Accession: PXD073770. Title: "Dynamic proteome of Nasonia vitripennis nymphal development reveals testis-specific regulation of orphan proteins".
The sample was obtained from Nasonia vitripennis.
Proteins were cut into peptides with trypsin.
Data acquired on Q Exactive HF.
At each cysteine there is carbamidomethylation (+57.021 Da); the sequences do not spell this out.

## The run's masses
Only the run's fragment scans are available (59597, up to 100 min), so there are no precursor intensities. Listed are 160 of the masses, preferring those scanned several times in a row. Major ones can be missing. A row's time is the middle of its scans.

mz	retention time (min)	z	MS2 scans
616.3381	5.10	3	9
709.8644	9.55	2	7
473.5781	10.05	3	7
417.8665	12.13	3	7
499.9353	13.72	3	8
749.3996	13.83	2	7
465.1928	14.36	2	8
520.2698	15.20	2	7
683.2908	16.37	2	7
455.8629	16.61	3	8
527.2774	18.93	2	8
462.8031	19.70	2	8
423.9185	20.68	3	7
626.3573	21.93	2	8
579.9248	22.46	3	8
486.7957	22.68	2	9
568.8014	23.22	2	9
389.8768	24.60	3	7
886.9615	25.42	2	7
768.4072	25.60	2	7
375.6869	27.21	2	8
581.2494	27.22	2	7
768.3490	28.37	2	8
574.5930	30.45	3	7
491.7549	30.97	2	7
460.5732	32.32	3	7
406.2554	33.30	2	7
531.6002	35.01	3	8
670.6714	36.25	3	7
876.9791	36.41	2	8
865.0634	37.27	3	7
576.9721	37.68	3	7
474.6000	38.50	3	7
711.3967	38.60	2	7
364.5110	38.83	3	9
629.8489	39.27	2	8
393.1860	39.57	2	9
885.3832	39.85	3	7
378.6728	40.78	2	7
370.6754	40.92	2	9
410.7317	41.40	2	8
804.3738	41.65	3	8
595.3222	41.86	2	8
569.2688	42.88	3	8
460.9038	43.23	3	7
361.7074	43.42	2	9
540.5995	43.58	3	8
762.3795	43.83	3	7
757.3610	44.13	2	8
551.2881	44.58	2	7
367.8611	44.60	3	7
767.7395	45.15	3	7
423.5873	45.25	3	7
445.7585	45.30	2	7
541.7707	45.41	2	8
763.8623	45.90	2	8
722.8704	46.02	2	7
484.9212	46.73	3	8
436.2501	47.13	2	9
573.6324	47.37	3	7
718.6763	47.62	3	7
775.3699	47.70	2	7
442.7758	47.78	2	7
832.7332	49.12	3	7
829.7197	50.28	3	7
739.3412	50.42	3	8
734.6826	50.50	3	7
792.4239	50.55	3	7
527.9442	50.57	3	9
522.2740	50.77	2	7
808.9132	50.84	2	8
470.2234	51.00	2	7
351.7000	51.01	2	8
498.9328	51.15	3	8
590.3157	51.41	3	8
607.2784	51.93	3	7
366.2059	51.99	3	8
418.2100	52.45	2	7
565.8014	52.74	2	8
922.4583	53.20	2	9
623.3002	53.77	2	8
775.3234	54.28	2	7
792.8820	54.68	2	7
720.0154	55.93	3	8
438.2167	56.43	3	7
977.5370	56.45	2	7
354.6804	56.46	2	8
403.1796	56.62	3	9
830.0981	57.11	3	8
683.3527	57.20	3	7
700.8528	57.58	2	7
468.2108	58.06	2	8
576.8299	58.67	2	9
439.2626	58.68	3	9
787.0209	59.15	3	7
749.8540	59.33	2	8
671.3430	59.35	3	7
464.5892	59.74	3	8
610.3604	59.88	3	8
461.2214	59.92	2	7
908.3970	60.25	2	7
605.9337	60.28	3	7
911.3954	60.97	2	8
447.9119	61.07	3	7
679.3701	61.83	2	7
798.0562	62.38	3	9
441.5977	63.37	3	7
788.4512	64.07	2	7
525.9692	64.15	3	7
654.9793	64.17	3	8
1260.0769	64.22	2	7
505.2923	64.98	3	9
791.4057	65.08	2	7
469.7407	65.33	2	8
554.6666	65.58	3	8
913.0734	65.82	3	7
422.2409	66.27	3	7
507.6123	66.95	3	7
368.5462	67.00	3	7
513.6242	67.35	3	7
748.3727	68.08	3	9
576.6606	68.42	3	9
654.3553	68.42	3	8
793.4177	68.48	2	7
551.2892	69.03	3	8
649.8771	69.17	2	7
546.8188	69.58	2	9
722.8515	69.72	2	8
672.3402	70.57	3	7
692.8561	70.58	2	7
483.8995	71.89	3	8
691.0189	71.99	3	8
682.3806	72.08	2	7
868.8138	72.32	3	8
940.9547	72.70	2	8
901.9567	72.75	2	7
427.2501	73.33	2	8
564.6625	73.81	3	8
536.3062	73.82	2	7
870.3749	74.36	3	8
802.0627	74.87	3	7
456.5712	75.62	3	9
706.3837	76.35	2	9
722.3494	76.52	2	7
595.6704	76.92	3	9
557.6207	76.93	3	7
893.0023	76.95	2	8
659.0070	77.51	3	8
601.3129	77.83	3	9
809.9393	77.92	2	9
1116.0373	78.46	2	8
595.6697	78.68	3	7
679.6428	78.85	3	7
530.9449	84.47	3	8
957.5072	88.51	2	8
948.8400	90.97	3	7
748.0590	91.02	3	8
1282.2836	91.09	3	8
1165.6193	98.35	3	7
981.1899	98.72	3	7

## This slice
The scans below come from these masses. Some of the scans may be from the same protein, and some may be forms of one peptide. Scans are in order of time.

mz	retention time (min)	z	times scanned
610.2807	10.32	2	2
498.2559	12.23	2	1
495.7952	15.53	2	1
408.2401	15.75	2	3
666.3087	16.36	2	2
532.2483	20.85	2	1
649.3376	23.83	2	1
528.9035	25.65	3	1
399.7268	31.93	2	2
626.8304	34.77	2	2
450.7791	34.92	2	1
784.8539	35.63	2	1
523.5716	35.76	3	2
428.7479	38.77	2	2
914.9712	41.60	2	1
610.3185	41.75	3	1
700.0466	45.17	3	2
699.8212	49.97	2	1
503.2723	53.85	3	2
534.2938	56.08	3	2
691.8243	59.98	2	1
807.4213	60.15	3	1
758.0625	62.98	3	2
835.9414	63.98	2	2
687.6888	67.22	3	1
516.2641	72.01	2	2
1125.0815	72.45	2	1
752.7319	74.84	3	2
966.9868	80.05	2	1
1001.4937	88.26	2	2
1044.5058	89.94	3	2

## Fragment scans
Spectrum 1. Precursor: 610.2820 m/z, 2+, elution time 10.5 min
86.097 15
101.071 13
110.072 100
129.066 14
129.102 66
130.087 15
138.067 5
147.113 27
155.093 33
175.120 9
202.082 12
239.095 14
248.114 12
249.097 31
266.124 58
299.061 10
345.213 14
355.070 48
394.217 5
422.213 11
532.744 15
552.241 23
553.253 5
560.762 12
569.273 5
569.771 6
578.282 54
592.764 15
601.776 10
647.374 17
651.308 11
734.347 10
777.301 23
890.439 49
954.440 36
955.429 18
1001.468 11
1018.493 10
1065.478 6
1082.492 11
Explained peaks: 86.097 immonium L/I, 129.102 y1-H2O, 130.087 y1-NH3, 147.113 y1, 202.082 b2, 601.776 parent-NH3 2+, 777.301 y6, 1001.468 y8-NH3, 1018.493 y8
Matches:
#1 SNLKPDEECK [45%]

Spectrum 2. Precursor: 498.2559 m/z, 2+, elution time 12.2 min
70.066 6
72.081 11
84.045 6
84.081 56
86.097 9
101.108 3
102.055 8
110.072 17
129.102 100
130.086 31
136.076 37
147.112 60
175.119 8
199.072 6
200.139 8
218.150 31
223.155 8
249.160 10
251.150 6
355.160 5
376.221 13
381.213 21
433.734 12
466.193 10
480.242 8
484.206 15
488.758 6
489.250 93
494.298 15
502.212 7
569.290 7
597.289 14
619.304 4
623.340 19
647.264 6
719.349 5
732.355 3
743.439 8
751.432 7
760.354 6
Explained peaks: 84.045 immonium E-H2O, 84.081 immonium K-NH3, 86.097 immonium L/I, 101.108 immonium K, 102.055 a1, 129.102 y1-H2O, 130.086 y1-NH3, 136.076 immonium Y, 147.112 y1, 200.139 y2-H2O, 218.150 y2, 355.160 b3-H2O, 376.221 y6 2+, 381.213 y3, 433.734 y7 2+, 484.206 b4-H2O, 489.250 parent-H2O 2+, 494.298 y4, 502.212 b4, 597.289 b5-H2O, 623.340 y5, 751.432 y6, 760.354 b6-H2O
Matches:
#1 EDKEIYAK [99%]

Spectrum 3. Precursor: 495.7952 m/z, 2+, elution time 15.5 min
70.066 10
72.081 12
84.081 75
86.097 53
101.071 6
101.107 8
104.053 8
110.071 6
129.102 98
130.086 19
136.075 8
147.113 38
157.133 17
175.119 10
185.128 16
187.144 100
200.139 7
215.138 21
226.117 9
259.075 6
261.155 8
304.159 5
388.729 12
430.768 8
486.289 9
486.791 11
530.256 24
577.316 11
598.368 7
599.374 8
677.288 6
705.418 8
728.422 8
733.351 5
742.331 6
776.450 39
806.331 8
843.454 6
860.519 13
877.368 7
Explained peaks: 84.081 immonium K-NH3, 86.097 immonium L/I, 101.107 immonium K, 129.102 y1-H2O, 130.086 y1-NH3, 147.113 y1, 187.144 a2, 200.139 int. AK, 215.138 b2, 388.729 y7 2+, 486.791 parent-H2O 2+, 577.316 y5, 705.418 y6, 776.450 y7
Matches:
#1 TIAKLESTK [99%]
Further peaks fit a co-eluting peptide: IAEM[Oxidation]PEER/2 at m/z 495.73, with 175.119 y1, 185.128 b2, 304.159 y2, 530.256 y4, 677.288 y5, 806.331 y6, 877.368 y7

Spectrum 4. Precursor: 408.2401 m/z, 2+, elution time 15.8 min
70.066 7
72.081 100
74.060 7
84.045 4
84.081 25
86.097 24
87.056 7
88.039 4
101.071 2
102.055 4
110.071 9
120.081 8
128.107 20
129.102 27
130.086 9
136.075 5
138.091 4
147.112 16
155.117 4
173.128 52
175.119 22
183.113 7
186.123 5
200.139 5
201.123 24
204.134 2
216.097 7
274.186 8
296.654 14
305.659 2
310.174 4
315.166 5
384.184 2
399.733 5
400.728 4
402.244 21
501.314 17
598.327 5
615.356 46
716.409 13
Explained peaks: 72.081 immonium V, 74.060 immonium T, 84.045 immonium Q-NH3, 87.056 immonium N, 101.071 immonium Q, 173.128 a2, 175.119 y1, 183.113 b2-H2O, 201.123 b2, 216.097 int. TN, 274.186 y2, 315.166 b3, 402.244 y3, 501.314 y4, 598.327 y5-NH3, 615.356 y5, 716.409 y6
Matches:
#1 VTNVQVR [99%]

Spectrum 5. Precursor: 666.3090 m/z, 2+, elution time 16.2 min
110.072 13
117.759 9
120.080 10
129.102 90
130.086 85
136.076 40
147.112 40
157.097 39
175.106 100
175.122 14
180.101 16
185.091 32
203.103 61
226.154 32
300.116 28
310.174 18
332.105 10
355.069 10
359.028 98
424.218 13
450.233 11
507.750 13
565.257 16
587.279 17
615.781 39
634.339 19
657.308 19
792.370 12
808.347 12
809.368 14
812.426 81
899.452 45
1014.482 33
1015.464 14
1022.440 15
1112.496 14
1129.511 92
Explained peaks: 129.102 y1-H2O, 130.086 y1-NH3, 136.076 immonium Y, 147.112 y1, 175.106 a2, 185.091 b2-H2O, 203.103 b2, 226.154 int. PK, 300.116 b3-H2O, 310.174 y2, 332.105 int. TDD, 424.218 y3, 450.233 y7 2+, 507.750 y8 2+, 565.257 y9 2+, 587.279 y4, 615.781 y10 2+, 657.308 parent-H2O 2+, 812.426 y6, 899.452 y7, 1014.482 y8, 1022.440 b9, 1112.496 y9-NH3, 1129.511 y9
Matches:
#1 TTDDSPKYNYK [99%]

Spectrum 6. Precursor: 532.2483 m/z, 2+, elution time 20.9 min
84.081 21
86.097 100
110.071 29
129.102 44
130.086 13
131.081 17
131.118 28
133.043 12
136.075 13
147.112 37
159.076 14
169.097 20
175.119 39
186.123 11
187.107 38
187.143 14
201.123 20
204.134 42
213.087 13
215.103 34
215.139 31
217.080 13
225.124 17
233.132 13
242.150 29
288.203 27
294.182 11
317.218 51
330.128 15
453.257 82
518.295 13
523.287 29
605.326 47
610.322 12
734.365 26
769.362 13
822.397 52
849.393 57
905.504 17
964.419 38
Explained peaks: 86.097 immonium L/I, 175.119 y1, 187.107 a2, 215.103 b2, 288.203 y2, 330.128 b3, 518.295 y4, 605.326 y5, 734.365 y6, 849.393 y7, 964.419 y8
Matches:
#1 VDDESTEIR [99%]

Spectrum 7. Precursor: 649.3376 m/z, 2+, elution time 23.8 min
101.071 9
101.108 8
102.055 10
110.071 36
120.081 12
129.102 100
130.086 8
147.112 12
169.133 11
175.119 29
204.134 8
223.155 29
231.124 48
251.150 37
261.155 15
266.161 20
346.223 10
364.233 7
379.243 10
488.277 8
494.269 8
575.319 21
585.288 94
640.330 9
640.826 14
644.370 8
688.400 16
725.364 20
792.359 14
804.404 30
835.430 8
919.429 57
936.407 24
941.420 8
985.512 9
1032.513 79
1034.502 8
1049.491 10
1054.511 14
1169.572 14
Explained peaks: 101.108 a1, 102.055 immonium E, 110.071 immonium H, 175.119 y1, 223.155 int. HI-CO, 251.150 int. HI, 266.161 b2, 379.243 b3, 494.269 b4, 585.288 y10 2+, 640.330 parent-H2O 2+, 640.826 parent-NH3 2+, 644.370 y6, 804.404 y7, 919.429 y8, 1032.513 y9, 1169.572 y10
Matches:
#1 KHIDCGLGLER [99%]

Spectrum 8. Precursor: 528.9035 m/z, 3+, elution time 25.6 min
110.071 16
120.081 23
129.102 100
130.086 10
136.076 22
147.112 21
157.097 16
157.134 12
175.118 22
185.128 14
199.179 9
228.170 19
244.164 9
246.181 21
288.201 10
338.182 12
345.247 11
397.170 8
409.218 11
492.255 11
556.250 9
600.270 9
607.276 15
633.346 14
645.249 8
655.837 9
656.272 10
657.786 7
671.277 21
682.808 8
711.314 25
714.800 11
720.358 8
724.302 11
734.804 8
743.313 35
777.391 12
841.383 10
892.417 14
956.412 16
Explained peaks: 129.102 a2, 136.076 immonium Y, 157.097 b2, 175.118 y1, 338.182 y2, 409.218 y3, 492.255 y4-CH4SO, 556.250 y4, 600.270 y10 2+, 657.786 y11 2+, 671.277 y5, 682.808 y12-CH4SO 2+, 711.314 y13-CH4SO 2+, 714.800 y12 2+, 734.804 y13-NH3 2+, 743.313 y13 2+, 777.391 y7-CH4SO, 841.383 y7, 892.417 y8-CH4SO, 956.412 y8
Matches:
#1 VGNDDKDGIDM[Oxidation]AYR [99%]

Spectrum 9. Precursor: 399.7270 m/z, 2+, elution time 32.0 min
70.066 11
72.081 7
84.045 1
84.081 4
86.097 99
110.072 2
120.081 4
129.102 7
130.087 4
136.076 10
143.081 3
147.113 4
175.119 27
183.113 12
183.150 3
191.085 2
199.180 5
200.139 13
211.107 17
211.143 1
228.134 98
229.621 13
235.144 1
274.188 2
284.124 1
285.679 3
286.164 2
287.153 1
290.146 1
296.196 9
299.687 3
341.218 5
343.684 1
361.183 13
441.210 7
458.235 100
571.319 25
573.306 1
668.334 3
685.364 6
Explained peaks: 70.066 immonium P, 86.097 immonium L/I, 175.119 y1, 183.150 int. LP-CO, 200.139 a2, 211.107 b2-NH3, 211.143 int. LP, 228.134 b2, 229.621 y4 2+, 284.124 int. PAD, 286.164 y5 2+, 290.146 y2, 341.218 b3, 361.183 y3, 441.210 y4-NH3, 458.235 y4, 571.319 y5, 668.334 y6-NH3, 685.364 y6
Matches:
#1 LNLPADR [99%]

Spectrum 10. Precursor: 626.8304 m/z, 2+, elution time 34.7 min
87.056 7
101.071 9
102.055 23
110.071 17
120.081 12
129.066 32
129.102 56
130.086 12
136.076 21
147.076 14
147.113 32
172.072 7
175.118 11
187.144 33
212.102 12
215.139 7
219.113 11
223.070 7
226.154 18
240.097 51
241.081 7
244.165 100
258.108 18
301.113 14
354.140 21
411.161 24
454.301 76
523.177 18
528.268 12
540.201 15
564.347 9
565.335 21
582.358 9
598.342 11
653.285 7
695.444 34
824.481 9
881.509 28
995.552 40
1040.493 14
Explained peaks: 87.056 immonium N, 101.071 immonium Q, 102.055 a1, 129.102 y1-H2O, 130.086 y1-NH3, 147.113 y1, 172.072 int. NG, 226.154 y2-H2O, 240.097 b2-H2O, 241.081 b2-NH3, 244.165 y2, 258.108 b2, 301.113 int. NGE, 354.140 b3-H2O, 411.161 b4-H2O, 454.301 y4, 540.201 b5-H2O, 565.335 y5-NH3, 582.358 y5, 653.285 b6-H2O, 695.444 y6, 824.481 y7, 881.509 y8, 995.552 y9
Matches:
#1 EQNGELQPLPK [99%]

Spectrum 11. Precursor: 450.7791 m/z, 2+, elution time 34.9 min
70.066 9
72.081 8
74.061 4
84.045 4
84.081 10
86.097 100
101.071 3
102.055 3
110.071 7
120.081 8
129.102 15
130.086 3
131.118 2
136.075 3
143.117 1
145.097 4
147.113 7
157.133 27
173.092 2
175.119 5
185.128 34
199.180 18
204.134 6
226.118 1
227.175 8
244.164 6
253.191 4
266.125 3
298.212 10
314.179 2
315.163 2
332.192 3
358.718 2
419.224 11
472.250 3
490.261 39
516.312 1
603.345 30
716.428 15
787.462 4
Explained peaks: 84.045 immonium Q-NH3, 84.081 immonium K-NH3, 86.097 immonium L/I, 101.071 immonium Q, 129.102 y1-H2O, 130.086 y1-NH3, 147.113 y1, 157.133 a2, 185.128 b2, 199.180 int. II-CO, 204.134 y2, 227.175 int. II, 298.212 b3, 314.179 y3-H2O, 315.163 y3-NH3, 332.192 y3, 358.718 y7 2+, 419.224 y4, 472.250 y5-H2O, 490.261 y5, 603.345 y6, 716.428 y7, 787.462 y8
Matches:
#1 LAIIASQGK [99%]

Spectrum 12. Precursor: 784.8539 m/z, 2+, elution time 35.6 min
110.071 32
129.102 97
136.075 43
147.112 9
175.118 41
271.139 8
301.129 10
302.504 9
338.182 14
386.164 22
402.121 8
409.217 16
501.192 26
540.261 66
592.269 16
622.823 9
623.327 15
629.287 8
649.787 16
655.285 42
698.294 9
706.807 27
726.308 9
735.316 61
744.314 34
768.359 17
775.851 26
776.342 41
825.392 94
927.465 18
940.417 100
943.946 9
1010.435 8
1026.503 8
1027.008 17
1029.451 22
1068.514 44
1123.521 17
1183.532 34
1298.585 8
Compared with scan 8, the neutral mass is about 16.00 Da lighter. The peaks in common include scan 8's y1, y2 and y3. Moved by the same mass, divided by the ion's charge: that scan's y4 to 540.261, y5 to 655.285, y7 to 825.392, y8 to 940.417, y10 2+ to 592.269.
Explained peaks: 129.102 a2, 136.075 immonium Y, 175.118 y1, 271.139 b3, 338.182 y2, 386.164 b4, 409.217 y3, 501.192 b5, 540.261 y4, 592.269 y10 2+, 629.287 b6, 649.787 y11 2+, 655.285 y5, 698.294 y12-NH3 2+, 706.807 y12 2+, 726.308 b7-H2O, 735.316 y13 2+, 744.314 b7, 768.359 y6, 775.851 parent-H2O 2+, 776.342 parent-NH3 2+, 825.392 y7, 940.417 y8, 1029.451 b10, 1068.514 y9, 1183.532 y10
Matches:
#1 VGNDDKDGIDMAYR [99%]

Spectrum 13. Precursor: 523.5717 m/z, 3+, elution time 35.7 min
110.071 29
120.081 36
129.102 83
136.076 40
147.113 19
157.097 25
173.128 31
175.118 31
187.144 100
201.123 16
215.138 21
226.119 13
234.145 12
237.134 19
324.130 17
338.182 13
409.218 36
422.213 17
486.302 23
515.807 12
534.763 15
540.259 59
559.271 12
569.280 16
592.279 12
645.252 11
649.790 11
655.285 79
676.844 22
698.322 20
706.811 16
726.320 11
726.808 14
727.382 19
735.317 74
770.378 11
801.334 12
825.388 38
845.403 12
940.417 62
The same neutral mass as scan 12, in a different charge state and at about the same time. Shared peaks include that scan's y4, y5, y7, y8, y10 2+, y11 2+, y12 2+ and y13 2+.
Explained peaks: 129.102 a2, 136.076 immonium Y, 157.097 b2, 175.118 y1, 338.182 y2, 409.218 y3, 534.763 y9 2+, 540.259 y4, 592.279 y10 2+, 649.790 y11 2+, 655.285 y5, 706.811 y12 2+, 726.808 y13-NH3 2+, 735.317 y13 2+, 801.334 b8, 825.388 y7, 940.417 y8
Matches:
#1 VGNDDKDGIDMAYR [99%]

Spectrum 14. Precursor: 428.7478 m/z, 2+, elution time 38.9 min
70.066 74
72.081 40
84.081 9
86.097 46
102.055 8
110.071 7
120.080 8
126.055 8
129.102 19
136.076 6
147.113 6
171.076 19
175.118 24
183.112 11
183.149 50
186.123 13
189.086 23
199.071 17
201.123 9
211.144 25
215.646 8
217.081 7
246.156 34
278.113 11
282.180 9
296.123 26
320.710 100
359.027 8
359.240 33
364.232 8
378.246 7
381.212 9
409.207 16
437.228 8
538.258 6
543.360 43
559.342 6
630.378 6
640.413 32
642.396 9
Explained peaks: 70.066 immonium P, 86.097 immonium L/I, 102.055 a1, 175.118 y1, 183.149 int. PL-CO, 189.086 a2, 199.071 b2-H2O, 211.144 int. PL, 217.081 b2, 246.156 y2, 282.180 int. PLA, 296.123 b3-H2O, 320.710 y6 2+, 359.240 y3, 409.207 b4-H2O, 543.360 y5, 640.413 y6
Matches:
#1 ESPLAIAR [99%]

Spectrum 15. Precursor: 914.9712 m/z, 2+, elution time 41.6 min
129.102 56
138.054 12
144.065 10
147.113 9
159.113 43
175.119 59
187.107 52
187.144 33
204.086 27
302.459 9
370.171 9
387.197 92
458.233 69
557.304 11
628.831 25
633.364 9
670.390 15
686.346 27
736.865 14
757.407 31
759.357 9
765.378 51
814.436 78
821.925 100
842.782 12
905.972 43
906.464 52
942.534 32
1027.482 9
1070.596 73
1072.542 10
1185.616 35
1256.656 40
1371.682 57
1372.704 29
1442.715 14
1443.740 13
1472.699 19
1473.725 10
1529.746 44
Explained peaks: 159.113 a2, 175.119 y1, 187.107 b2, 370.171 y3-NH3, 387.197 y3, 458.233 y4, 557.304 y5, 628.831 y12 2+, 670.390 y6, 686.346 b14 2+, 736.865 y14 2+, 757.407 y7, 759.357 b8, 765.378 y15 2+, 814.436 y8, 821.925 y16 2+, 905.972 parent-H2O 2+, 906.464 parent-NH3 2+, 942.534 y9, 1070.596 y10, 1185.616 y11, 1256.656 y12, 1371.682 y13, 1529.746 y15
Matches:
#1 SVLGTDADQKGSLVAPDR [99%]

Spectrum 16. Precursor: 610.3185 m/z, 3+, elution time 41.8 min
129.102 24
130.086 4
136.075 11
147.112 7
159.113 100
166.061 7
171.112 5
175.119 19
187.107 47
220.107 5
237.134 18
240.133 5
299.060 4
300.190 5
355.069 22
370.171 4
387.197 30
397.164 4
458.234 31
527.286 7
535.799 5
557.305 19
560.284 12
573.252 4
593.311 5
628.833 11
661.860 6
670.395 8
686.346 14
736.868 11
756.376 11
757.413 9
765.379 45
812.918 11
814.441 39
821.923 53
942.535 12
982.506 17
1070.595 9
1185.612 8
Same neutral mass as scan 15, at another charge and at about the same time. The peaks in common include scan 15's y8, y9, y10, y11, y12 2+, y14 2+, y15 2+ and y16 2+.
Explained peaks: 159.113 a2, 171.112 int. LG, 175.119 y1, 187.107 b2, 300.190 b3, 370.171 y3-NH3, 387.197 y3, 458.234 y4, 527.286 y10-NH3 2+, 535.799 y10 2+, 557.305 y5, 593.311 y11 2+, 628.833 y12 2+, 670.395 y6, 736.868 y14 2+, 756.376 y15-H2O 2+, 757.413 y7, 765.379 y15 2+, 812.918 y16-H2O 2+, 814.441 y8, 821.923 y16 2+, 942.535 y9, 1070.595 y10, 1185.612 y11
Matches:
#1 SVLGTDADQKGSLVAPDR [99%]

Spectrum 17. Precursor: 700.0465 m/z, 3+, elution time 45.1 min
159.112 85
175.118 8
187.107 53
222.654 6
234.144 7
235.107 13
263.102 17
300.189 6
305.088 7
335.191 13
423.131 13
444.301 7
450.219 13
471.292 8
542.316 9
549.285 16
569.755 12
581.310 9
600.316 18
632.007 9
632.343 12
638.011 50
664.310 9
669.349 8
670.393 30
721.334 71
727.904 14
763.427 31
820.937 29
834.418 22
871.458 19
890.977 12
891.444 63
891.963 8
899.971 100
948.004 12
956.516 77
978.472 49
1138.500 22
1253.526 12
Compared with scan 16, the neutral mass is about 269.18 Da heavier. The peaks in common include that scan's b2, b3 and y1. Shifted by that mass, divided by the ion's charge: that scan's y10 2+ to 670.393 (y12 2+ here), y11 2+ to 727.904 (y13 2+ here), y12 2+ to 763.427 (y14 2+ here), y14 2+ to 871.458 (y16 2+ here), y15 2+ to 899.971 (y17 2+ here).
Explained peaks: 159.112 a2, 175.118 y1, 187.107 b2, 222.654 y3 2+, 300.189 b3, 444.301 y3, 542.316 y10 2+, 600.316 y17 3+, 638.011 y18 3+, 670.393 y12 2+, 727.904 y13 2+, 763.427 y14 2+, 820.937 y15 2+, 871.458 y16 2+, 890.977 y17-H2O 2+, 899.971 y17 2+, 948.004 y18-NH3 2+, 956.516 y18 2+
Matches:
#1 SVLGTDADQKGSLVAPDRLR [99%]
Further peaks fit a co-eluting peptide: FDCSGLGDVDTSK/2 at m/z 700.80, with 234.144 y2, 263.102 b2, 335.191 y3, 423.131 b3, 450.219 y4, 549.285 y5, 664.310 y6, 721.334 y7, 834.418 y8, 891.444 y9, 978.472 y10, 1138.500 y11, 1253.526 y12

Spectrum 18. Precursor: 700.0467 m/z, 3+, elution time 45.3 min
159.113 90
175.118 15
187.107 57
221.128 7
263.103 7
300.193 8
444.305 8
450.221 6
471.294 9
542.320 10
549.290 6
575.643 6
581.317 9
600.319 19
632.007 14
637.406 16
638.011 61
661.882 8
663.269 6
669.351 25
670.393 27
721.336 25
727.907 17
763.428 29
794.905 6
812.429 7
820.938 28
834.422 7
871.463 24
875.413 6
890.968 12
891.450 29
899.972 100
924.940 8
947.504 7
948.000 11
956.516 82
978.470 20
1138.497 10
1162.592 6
The same precursor as scan 17 and at about the same time. Shared peaks include scan 17's y13 2+, y14 2+, y15 2+, y16 2+, y17 2+, y17 3+, y18 2+ and y18 3+.
Explained peaks: 159.113 a2, 175.118 y1, 187.107 b2, 300.193 b3, 444.305 y3, 542.320 y10 2+, 600.319 y17 3+, 638.011 y18 3+, 661.882 y12-NH3 2+, 670.393 y12 2+, 727.907 y13 2+, 763.428 y14 2+, 812.429 y15-NH3 2+, 820.938 y15 2+, 871.463 y16 2+, 890.968 y17-H2O 2+, 899.972 y17 2+, 947.504 y18-H2O 2+, 948.000 y18-NH3 2+, 956.516 y18 2+
Matches:
#1 SVLGTDADQKGSLVAPDRLR [99%]
Further peaks fit a co-eluting peptide: FDCSGLGDVDTSK/2 at m/z 700.80, with 263.103 b2, 450.221 y4, 549.290 y5, 721.336 y7, 834.422 y8, 978.470 y10, 1138.497 y11

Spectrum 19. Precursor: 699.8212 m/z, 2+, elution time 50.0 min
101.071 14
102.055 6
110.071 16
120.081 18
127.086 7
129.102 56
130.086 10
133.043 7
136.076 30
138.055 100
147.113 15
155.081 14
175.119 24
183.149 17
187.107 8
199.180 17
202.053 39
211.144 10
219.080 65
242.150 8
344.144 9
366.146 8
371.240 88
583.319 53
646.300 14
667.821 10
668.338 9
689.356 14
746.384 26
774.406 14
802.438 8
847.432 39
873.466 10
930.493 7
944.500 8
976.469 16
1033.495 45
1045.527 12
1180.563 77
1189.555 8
Explained peaks: 102.055 immonium E, 120.081 immonium F, 136.076 immonium Y, 155.081 b2-CH4SO, 175.119 y1, 219.080 b2, 366.146 b3, 371.240 y3, 583.319 y5, 667.821 parent-CH4SO 2+, 746.384 y6, 847.432 y7, 976.469 y8, 1033.495 y9, 1180.563 y10
Matches:
#1 AM[Oxidation]FGETYPDPVR [99%]

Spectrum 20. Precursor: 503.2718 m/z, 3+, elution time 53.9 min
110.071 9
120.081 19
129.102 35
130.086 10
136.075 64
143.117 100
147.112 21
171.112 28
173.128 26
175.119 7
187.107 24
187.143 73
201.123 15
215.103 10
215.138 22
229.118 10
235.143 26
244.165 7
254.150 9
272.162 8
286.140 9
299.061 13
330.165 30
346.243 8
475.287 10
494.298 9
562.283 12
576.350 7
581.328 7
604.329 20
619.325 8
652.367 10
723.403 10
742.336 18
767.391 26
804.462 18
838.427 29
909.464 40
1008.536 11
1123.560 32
Explained peaks: 129.102 y1-H2O, 130.086 y1-NH3, 136.075 immonium Y, 143.117 a2, 147.112 y1, 171.112 b2, 187.107 int. DV-CO, 187.143 int. LT-CO, 201.123 int. ID-CO, 215.103 int. DV, 215.138 int. LT, 229.118 int. ID, 244.165 a3, 254.150 b3-H2O, 272.162 b3, 286.140 int. DVA, 330.165 int. TID, 346.243 y3, 475.287 y4, 562.283 y10 2+, 581.328 b6-H2O, 604.329 y5, 652.367 b7-H2O, 723.403 b8-H2O, 767.391 y6, 838.427 y7, 909.464 y8, 1008.536 y9, 1123.560 y10
Matches:
#1 GLTIDVAAYEEAKK [99%]

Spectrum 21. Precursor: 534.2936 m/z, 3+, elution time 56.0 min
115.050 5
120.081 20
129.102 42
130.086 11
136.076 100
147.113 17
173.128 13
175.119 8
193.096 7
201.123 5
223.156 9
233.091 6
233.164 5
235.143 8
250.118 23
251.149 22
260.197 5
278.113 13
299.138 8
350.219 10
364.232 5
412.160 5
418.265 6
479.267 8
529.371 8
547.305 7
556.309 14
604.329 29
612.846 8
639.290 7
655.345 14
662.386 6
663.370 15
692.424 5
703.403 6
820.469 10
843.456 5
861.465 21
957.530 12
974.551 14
Explained peaks: 115.050 b2, 129.102 y1-H2O, 130.086 y1-NH3, 136.076 immonium Y, 147.113 y1, 201.123 y4-NH3 2+, 223.156 int. LH-CO, 250.118 a3, 251.149 int. LH, 260.197 y2, 278.113 b3, 350.219 int. VLH, 364.232 int. LHI, 418.265 y4, 479.267 y10-NH3 2+, 547.305 y5, 556.309 y11 2+, 604.329 y6, 612.846 y12 2+, 662.386 y13 2+, 703.403 y7, 843.456 y9-H2O, 861.465 y9, 957.530 y10-NH3, 974.551 y10
Matches:
#1 GGYVLHIGTVGEGTLK [99%]

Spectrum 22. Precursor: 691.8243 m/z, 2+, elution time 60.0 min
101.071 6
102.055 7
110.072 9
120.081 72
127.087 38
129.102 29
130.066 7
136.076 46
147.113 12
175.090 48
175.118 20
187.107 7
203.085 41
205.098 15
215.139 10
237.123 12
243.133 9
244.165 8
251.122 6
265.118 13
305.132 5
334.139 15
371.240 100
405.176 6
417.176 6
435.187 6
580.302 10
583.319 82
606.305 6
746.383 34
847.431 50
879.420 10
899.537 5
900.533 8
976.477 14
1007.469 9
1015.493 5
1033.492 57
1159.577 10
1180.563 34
Relative to scan 19, the neutral mass is about 15.99 Da lighter. Recurring here: scan 19's y1, y3, y5, y6, y7, y8, y9 and y10. Moved by the same mass: that scan's b2 to 203.085.
Explained peaks: 102.055 immonium E, 120.081 immonium F, 136.076 immonium Y, 175.090 a2, 175.118 y1, 203.085 b2, 205.098 int. FG, 237.123 int. TY-CO, 265.118 int. TY, 334.139 int. FGE, 371.240 y3, 435.187 int. FGET, 583.319 y5, 746.383 y6, 847.431 y7, 976.477 y8, 1015.493 y9-H2O, 1033.492 y9, 1180.563 y10
Matches:
#1 AMFGETYPDPVR [99%]

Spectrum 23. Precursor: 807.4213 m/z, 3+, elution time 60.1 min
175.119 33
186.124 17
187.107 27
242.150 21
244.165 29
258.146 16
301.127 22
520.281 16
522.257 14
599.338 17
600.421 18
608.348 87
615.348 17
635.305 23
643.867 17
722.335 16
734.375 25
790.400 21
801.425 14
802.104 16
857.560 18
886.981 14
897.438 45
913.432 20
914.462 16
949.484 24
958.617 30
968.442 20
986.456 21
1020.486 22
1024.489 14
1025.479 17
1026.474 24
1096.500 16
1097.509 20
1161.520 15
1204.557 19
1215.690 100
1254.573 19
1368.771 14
Explained peaks: 258.146 int. EK, 522.257 b4, 599.338 y11-H2O 2+, 600.421 y5, 608.348 y11 2+, 643.867 y12 2+, 722.335 b6, 857.560 y8, 968.442 b8-H2O, 986.456 b8, 1204.557 b10, 1215.690 y11
Matches:
#1 TEKYAEYTFAPCTGTVLALRK as its M+1 isotope [90%]

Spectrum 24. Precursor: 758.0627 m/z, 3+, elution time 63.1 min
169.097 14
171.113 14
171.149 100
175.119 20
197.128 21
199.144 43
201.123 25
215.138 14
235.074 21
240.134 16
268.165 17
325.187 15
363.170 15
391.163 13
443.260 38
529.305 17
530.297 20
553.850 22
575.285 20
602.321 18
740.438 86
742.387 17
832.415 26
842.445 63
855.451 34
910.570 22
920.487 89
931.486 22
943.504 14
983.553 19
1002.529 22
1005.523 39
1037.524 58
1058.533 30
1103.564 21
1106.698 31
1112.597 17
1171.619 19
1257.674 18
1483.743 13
Explained peaks: 169.097 int. PA, 171.149 a2, 199.144 b2, 201.123 y2-NH3, 235.074 int. SM[Oxidation], 268.165 b3-H2O, 391.163 int. VSM[Oxidation]G, 443.260 y5, 530.297 y6, 740.438 y8, 742.387 y14 2+, 842.445 y16 2+, 855.451 y9, 920.487 y18 2+, 983.553 y10, 1005.523 y20-CH4SO 2+, 1037.524 y20 2+, 1112.597 y11, 1483.743 y14
Matches:
#1 VVSM[Oxidation]GVTVEELEKDPLSPAGAK [90%]
Further peaks fit a co-eluting peptide: EGLLTAVTEPATTGR/2 at m/z 758.40, with 175.119 y1, 832.415 y8, 931.486 y9, 1002.529 y10, 1103.564 y11

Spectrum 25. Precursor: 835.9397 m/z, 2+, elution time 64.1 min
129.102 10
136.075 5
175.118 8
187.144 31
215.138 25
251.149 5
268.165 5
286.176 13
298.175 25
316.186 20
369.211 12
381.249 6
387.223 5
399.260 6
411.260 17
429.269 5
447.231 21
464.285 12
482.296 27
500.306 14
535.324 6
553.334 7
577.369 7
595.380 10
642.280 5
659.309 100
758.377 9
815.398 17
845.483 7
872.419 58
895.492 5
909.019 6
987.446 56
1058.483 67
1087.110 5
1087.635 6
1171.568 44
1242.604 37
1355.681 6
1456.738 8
Explained peaks: 175.118 y1, 187.144 a2, 215.138 b2, 268.165 int. TIA-H2O, 286.176 int. TIA, 298.175 b3-H2O, 316.186 b3, 399.260 int. ITIA, 411.260 b4-H2O, 429.269 b4, 447.231 y4, 482.296 b5-H2O, 500.306 b5, 595.380 b6-H2O, 642.280 y6-NH3, 659.309 y6, 758.377 y7, 815.398 y8, 872.419 y9, 895.492 b10-H2O, 987.446 y10, 1058.483 y11, 1171.568 y12, 1242.604 y13, 1355.681 y14, 1456.738 y15
Matches:
#1 TITIALADGGVPDNTGR [99%]

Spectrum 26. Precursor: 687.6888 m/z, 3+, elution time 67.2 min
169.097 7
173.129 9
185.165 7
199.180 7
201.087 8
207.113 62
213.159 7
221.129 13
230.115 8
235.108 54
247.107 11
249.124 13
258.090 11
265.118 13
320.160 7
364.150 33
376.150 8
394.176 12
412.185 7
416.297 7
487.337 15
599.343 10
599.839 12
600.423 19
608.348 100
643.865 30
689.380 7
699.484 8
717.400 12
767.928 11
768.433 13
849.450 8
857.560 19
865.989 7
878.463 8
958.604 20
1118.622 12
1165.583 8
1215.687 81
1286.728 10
Explained peaks: 169.097 int. AP, 185.165 int. VL-CO, 201.087 int. AE, 207.113 a2, 213.159 int. VL, 221.129 int. TF-CO, 235.108 b2, 247.107 int. YT-H2O, 249.124 int. TF, 258.090 int. PC, 265.118 int. YT, 320.160 int. TFA, 364.150 b3, 394.176 int. YTF-H2O, 412.185 int. YTF, 416.297 y3, 487.337 y4, 599.343 y11-H2O 2+, 599.839 y11-NH3 2+, 600.423 y5, 608.348 y11 2+, 643.865 y12 2+, 699.484 y6, 717.400 y13 2+, 767.928 y14 2+, 768.433 y14 2+ 13C, 849.450 y15 2+, 857.560 y8, 958.604 y9, 1118.622 y10, 1215.687 y11, 1286.728 y12
Matches:
#1 YAEYTFAPCTGTVLALRK [99%]

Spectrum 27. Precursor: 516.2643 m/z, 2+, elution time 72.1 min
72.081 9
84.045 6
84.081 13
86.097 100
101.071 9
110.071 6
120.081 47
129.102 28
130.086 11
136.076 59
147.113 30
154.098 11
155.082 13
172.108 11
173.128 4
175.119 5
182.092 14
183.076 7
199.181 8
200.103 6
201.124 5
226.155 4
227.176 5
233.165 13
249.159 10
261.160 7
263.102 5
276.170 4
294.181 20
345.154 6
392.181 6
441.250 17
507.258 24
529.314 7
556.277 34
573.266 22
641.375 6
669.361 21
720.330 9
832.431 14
Explained peaks: 84.045 immonium Q-NH3, 84.081 immonium K-NH3, 86.097 immonium L/I, 101.071 a1, 120.081 immonium F, 129.102 y1-H2O, 130.086 y1-NH3, 136.076 immonium Y, 147.113 y1, 172.108 a2, 182.092 b2-H2O, 183.076 b2-NH3, 200.103 b2, 263.102 int. DF, 276.170 y2-H2O, 294.181 y2, 345.154 b3-H2O, 392.181 int. YID, 441.250 y3, 507.258 parent-H2O 2+, 556.277 y4, 573.266 b5-H2O, 669.361 y5, 720.330 b6-H2O, 832.431 y6
Matches:
#1 QAYIDFFK [99%]

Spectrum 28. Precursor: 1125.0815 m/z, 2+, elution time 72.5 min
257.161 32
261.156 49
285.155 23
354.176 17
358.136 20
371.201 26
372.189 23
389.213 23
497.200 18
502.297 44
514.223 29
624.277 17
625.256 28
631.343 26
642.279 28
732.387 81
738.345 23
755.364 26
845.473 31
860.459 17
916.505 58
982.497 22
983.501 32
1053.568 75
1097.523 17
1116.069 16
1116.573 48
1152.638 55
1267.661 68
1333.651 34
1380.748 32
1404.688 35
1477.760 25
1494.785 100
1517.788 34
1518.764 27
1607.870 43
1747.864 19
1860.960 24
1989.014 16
Explained peaks: 257.161 a4, 261.156 y2, 285.155 b4, 358.136 int. NDQ, 371.201 y3-H2O, 372.189 y3-NH3, 389.213 y3, 497.200 b6-NH3, 502.297 y4, 514.223 b6, 624.277 b7-H2O, 625.256 b7-NH3, 631.343 y5, 642.279 b7, 732.387 y6, 738.345 b8-NH3, 755.364 b8, 845.473 y7, 916.505 y8, 982.497 b10, 1053.568 y9, 1097.523 b11, 1116.069 parent-H2O 2+, 1116.573 parent-NH3 2+, 1152.638 y10, 1267.661 y11, 1333.651 b13, 1380.748 y12, 1404.688 b14, 1477.760 y13-NH3, 1494.785 y13, 1517.788 b15, 1607.870 y14, 1747.864 b17, 1860.960 b18, 1989.014 b19
Matches:
#1 AGGVNDQINLDVHAITELQNK [99%]

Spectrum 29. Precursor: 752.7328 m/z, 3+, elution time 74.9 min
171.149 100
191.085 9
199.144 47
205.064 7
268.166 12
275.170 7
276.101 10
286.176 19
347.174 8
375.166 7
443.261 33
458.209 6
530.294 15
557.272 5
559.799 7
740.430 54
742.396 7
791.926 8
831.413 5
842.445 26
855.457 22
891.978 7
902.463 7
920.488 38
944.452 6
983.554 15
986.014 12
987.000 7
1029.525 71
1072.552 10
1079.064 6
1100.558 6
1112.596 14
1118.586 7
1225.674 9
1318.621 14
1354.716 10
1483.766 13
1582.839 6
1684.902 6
Against scan 24, the neutral mass is about 15.99 Da lighter. Recurring here: scan 24's y6, y8, y9, y10, y11, y14, y16 2+ and y18 2+. Shifted by that mass, divided by the ion's charge: scan 24's y20 2+ to 1029.525.
Explained peaks: 171.149 a2, 199.144 b2, 268.166 b3-H2O, 275.170 y3, 276.101 int. SMG, 286.176 b3, 443.261 y5, 530.294 y6, 740.430 y8, 791.926 y15 2+, 842.445 y16 2+, 855.457 y9, 891.978 y17 2+, 902.463 b9, 920.488 y18 2+, 983.554 y10, 986.014 y19 2+, 1029.525 y20 2+, 1079.064 y21 2+, 1112.596 y11, 1225.674 y12, 1354.716 y13, 1483.766 y14, 1582.839 y15
Matches:
#1 VVSMGVTVEELEKDPLSPAGAK [99%]

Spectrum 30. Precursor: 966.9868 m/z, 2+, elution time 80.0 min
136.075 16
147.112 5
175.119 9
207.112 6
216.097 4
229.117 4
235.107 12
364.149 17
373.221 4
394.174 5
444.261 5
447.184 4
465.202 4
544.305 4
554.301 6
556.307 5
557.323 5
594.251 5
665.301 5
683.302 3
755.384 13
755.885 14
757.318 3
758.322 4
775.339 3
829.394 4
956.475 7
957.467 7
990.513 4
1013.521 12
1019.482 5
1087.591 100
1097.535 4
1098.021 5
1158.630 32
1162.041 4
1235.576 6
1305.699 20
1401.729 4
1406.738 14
Against scan 26, this peptide measures about 128.09 Da lighter. The peaks in common include that scan's b2 and b3. Moved by the same mass, divided by the ion's charge: that scan's y11 to 1087.591 (y10 here), y11 2+ to 544.305 (y10 2+ here), y12 to 1158.630 (y11 here).
Explained peaks: 136.075 immonium Y, 175.119 y1, 207.112 a2, 235.107 b2, 364.149 b3, 544.305 y10 2+, 757.318 b6-H2O, 775.339 b6, 1087.591 y10, 1158.630 y11, 1305.699 y12, 1406.738 y13
Matches:
#1 YAEYTFAPCTGTVLALR [90%]

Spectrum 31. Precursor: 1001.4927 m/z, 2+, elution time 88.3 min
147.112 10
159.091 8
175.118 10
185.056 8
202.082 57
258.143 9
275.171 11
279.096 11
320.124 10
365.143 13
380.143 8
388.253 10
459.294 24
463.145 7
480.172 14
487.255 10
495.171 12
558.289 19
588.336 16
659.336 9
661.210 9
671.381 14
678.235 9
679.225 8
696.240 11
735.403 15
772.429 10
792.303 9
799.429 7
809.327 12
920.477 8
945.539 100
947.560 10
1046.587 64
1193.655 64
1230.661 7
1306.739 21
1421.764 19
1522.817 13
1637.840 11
Explained peaks: 147.112 y1, 185.056 b2-NH3, 202.082 b2, 258.143 y2-NH3, 275.171 y2, 279.096 int. YD, 365.143 b3, 380.143 int. YDT, 388.253 y3, 459.294 y4, 463.145 b4-NH3, 480.172 b4, 487.255 int. PLFE, 495.171 int. YDTD, 558.289 int. PLFEA, 588.336 y5, 678.235 b6-H2O, 679.225 b6-NH3, 696.240 b6, 735.403 y6, 792.303 b7-NH3, 809.327 b7, 945.539 y8, 1046.587 y9, 1193.655 y10, 1306.739 y11, 1421.764 y12, 1522.817 y13, 1637.840 y14
Matches:
#1 SNYDTDLFTPLFEAIQK [99%]

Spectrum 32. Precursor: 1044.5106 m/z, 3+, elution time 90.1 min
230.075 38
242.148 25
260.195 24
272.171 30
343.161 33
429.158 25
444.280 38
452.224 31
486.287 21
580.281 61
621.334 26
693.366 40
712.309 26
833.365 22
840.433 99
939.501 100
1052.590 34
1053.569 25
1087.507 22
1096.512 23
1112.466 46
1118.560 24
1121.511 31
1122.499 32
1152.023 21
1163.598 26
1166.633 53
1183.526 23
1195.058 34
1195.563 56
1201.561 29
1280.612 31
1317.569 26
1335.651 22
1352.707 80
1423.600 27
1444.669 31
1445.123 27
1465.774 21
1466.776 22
Explained peaks: 242.148 int. IQ, 452.224 y3, 580.281 y4, 621.334 b6, 693.366 y5, 712.309 b13 2+, 833.365 b15 2+, 840.433 y6, 939.501 y7, 1052.590 y8, 1087.507 b19-H2O 2+, 1096.512 b19 2+, 1112.466 b10, 1166.633 y9, 1352.707 y10, 1423.600 b13
Matches:
#1 EAAHLVNM[Oxidation]DDPDVLEIWNLVFIQYNR as its M+1 isotope [90%]

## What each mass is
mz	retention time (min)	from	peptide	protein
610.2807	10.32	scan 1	SNLKPDEECK (only a guess)	Alanine--tRNA ligase (A0A7M7QGL2), if the peptide is right
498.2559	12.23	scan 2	EDKEIYAK	Alanine--tRNA ligase (A0A7M7QGL2)
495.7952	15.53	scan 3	TIAKLESTK	Alanine--tRNA ligase (A0A7M7QGL2)
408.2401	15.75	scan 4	VTNVQVR	Alanine--tRNA ligase (A0A7M7QGL2)
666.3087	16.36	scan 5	TTDDSPKYNYK	Alanine--tRNA ligase (A0A7M7QGL2)
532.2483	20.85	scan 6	VDDESTEIR	Alanine--tRNA ligase (A0A7M7QGL2)
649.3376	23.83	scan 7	KHIDCGLGLER	Alanine--tRNA ligase (A0A7M7QGL2)
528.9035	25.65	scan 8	VGNDDKDGIDM[Oxidation]AYR	Alanine--tRNA ligase (A0A7M7QGL2)
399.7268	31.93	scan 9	LNLPADR	Alanine--tRNA ligase (A0A7M7QGL2)
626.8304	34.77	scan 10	EQNGELQPLPK	Alanine--tRNA ligase (A0A7M7QGL2)
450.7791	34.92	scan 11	LAIIASQGK	Alanine--tRNA ligase (A0A7M7QGL2)
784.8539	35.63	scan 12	VGNDDKDGIDMAYR	Alanine--tRNA ligase (A0A7M7QGL2)
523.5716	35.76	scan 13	VGNDDKDGIDMAYR	Alanine--tRNA ligase (A0A7M7QGL2)
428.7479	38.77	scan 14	ESPLAIAR	Alanine--tRNA ligase (A0A7M7QGL2)
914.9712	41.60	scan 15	SVLGTDADQKGSLVAPDR	Alanine--tRNA ligase (A0A7M7QGL2)
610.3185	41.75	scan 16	SVLGTDADQKGSLVAPDR	Alanine--tRNA ligase (A0A7M7QGL2)
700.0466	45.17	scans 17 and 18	SVLGTDADQKGSLVAPDRLR	Alanine--tRNA ligase (A0A7M7QGL2)
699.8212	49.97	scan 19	AM[Oxidation]FGETYPDPVR	Alanine--tRNA ligase (A0A7M7QGL2)
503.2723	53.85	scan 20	GLTIDVAAYEEAKK	Alanine--tRNA ligase (A0A7M7QGL2)
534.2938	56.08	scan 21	GGYVLHIGTVGEGTLK	Alanine--tRNA ligase (A0A7M7QGL2)
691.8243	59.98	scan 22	AMFGETYPDPVR	Alanine--tRNA ligase (A0A7M7QGL2)
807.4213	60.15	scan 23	TEKYAEYTFAPCTGTVLALRK as its M+1 isotope	Alanine--tRNA ligase (A0A7M7QGL2)
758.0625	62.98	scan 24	VVSM[Oxidation]GVTVEELEKDPLSPAGAK	Alanine--tRNA ligase (A0A7M7QGL2)
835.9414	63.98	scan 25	TITIALADGGVPDNTGR	Alanine--tRNA ligase (A0A7M7QGL2)
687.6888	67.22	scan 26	YAEYTFAPCTGTVLALRK	Alanine--tRNA ligase (A0A7M7QGL2)
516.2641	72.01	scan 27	QAYIDFFK	Alanine--tRNA ligase (A0A7M7QGL2)
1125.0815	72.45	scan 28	AGGVNDQINLDVHAITELQNK	Alanine--tRNA ligase (A0A7M7QGL2)
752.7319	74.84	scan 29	VVSMGVTVEELEKDPLSPAGAK	Alanine--tRNA ligase (A0A7M7QGL2)
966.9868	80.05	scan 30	YAEYTFAPCTGTVLALR	Alanine--tRNA ligase (A0A7M7QGL2)
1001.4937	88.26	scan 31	SNYDTDLFTPLFEAIQK	Alanine--tRNA ligase (A0A7M7QGL2)
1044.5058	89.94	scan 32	EAAHLVNM[Oxidation]DDPDVLEIWNLVFIQYNR as its M+1 isotope	Alanine--tRNA ligase (A0A7M7QGL2)

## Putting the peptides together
- Scans 2, 3, 4, 5, 6, 7, 8, 9, 10, 11, 12, 13, 14, 15, 16, 17, 18, 19, 20, 21, 22, 23, 24, 25, 26, 27, 28, 29, 30, 31 and 32: 25 peptides of Alanine--tRNA ligase (A0A7M7QGL2). These scans cover residues 11-18, 125-131, 198-245, 255-271, 282-295, 303-319, 395-403, 432-475, 479-489, 493-513, 553-584, 617-636, 663-678 and 685-718 of its 1180 residues. Scan 1 may belong here too.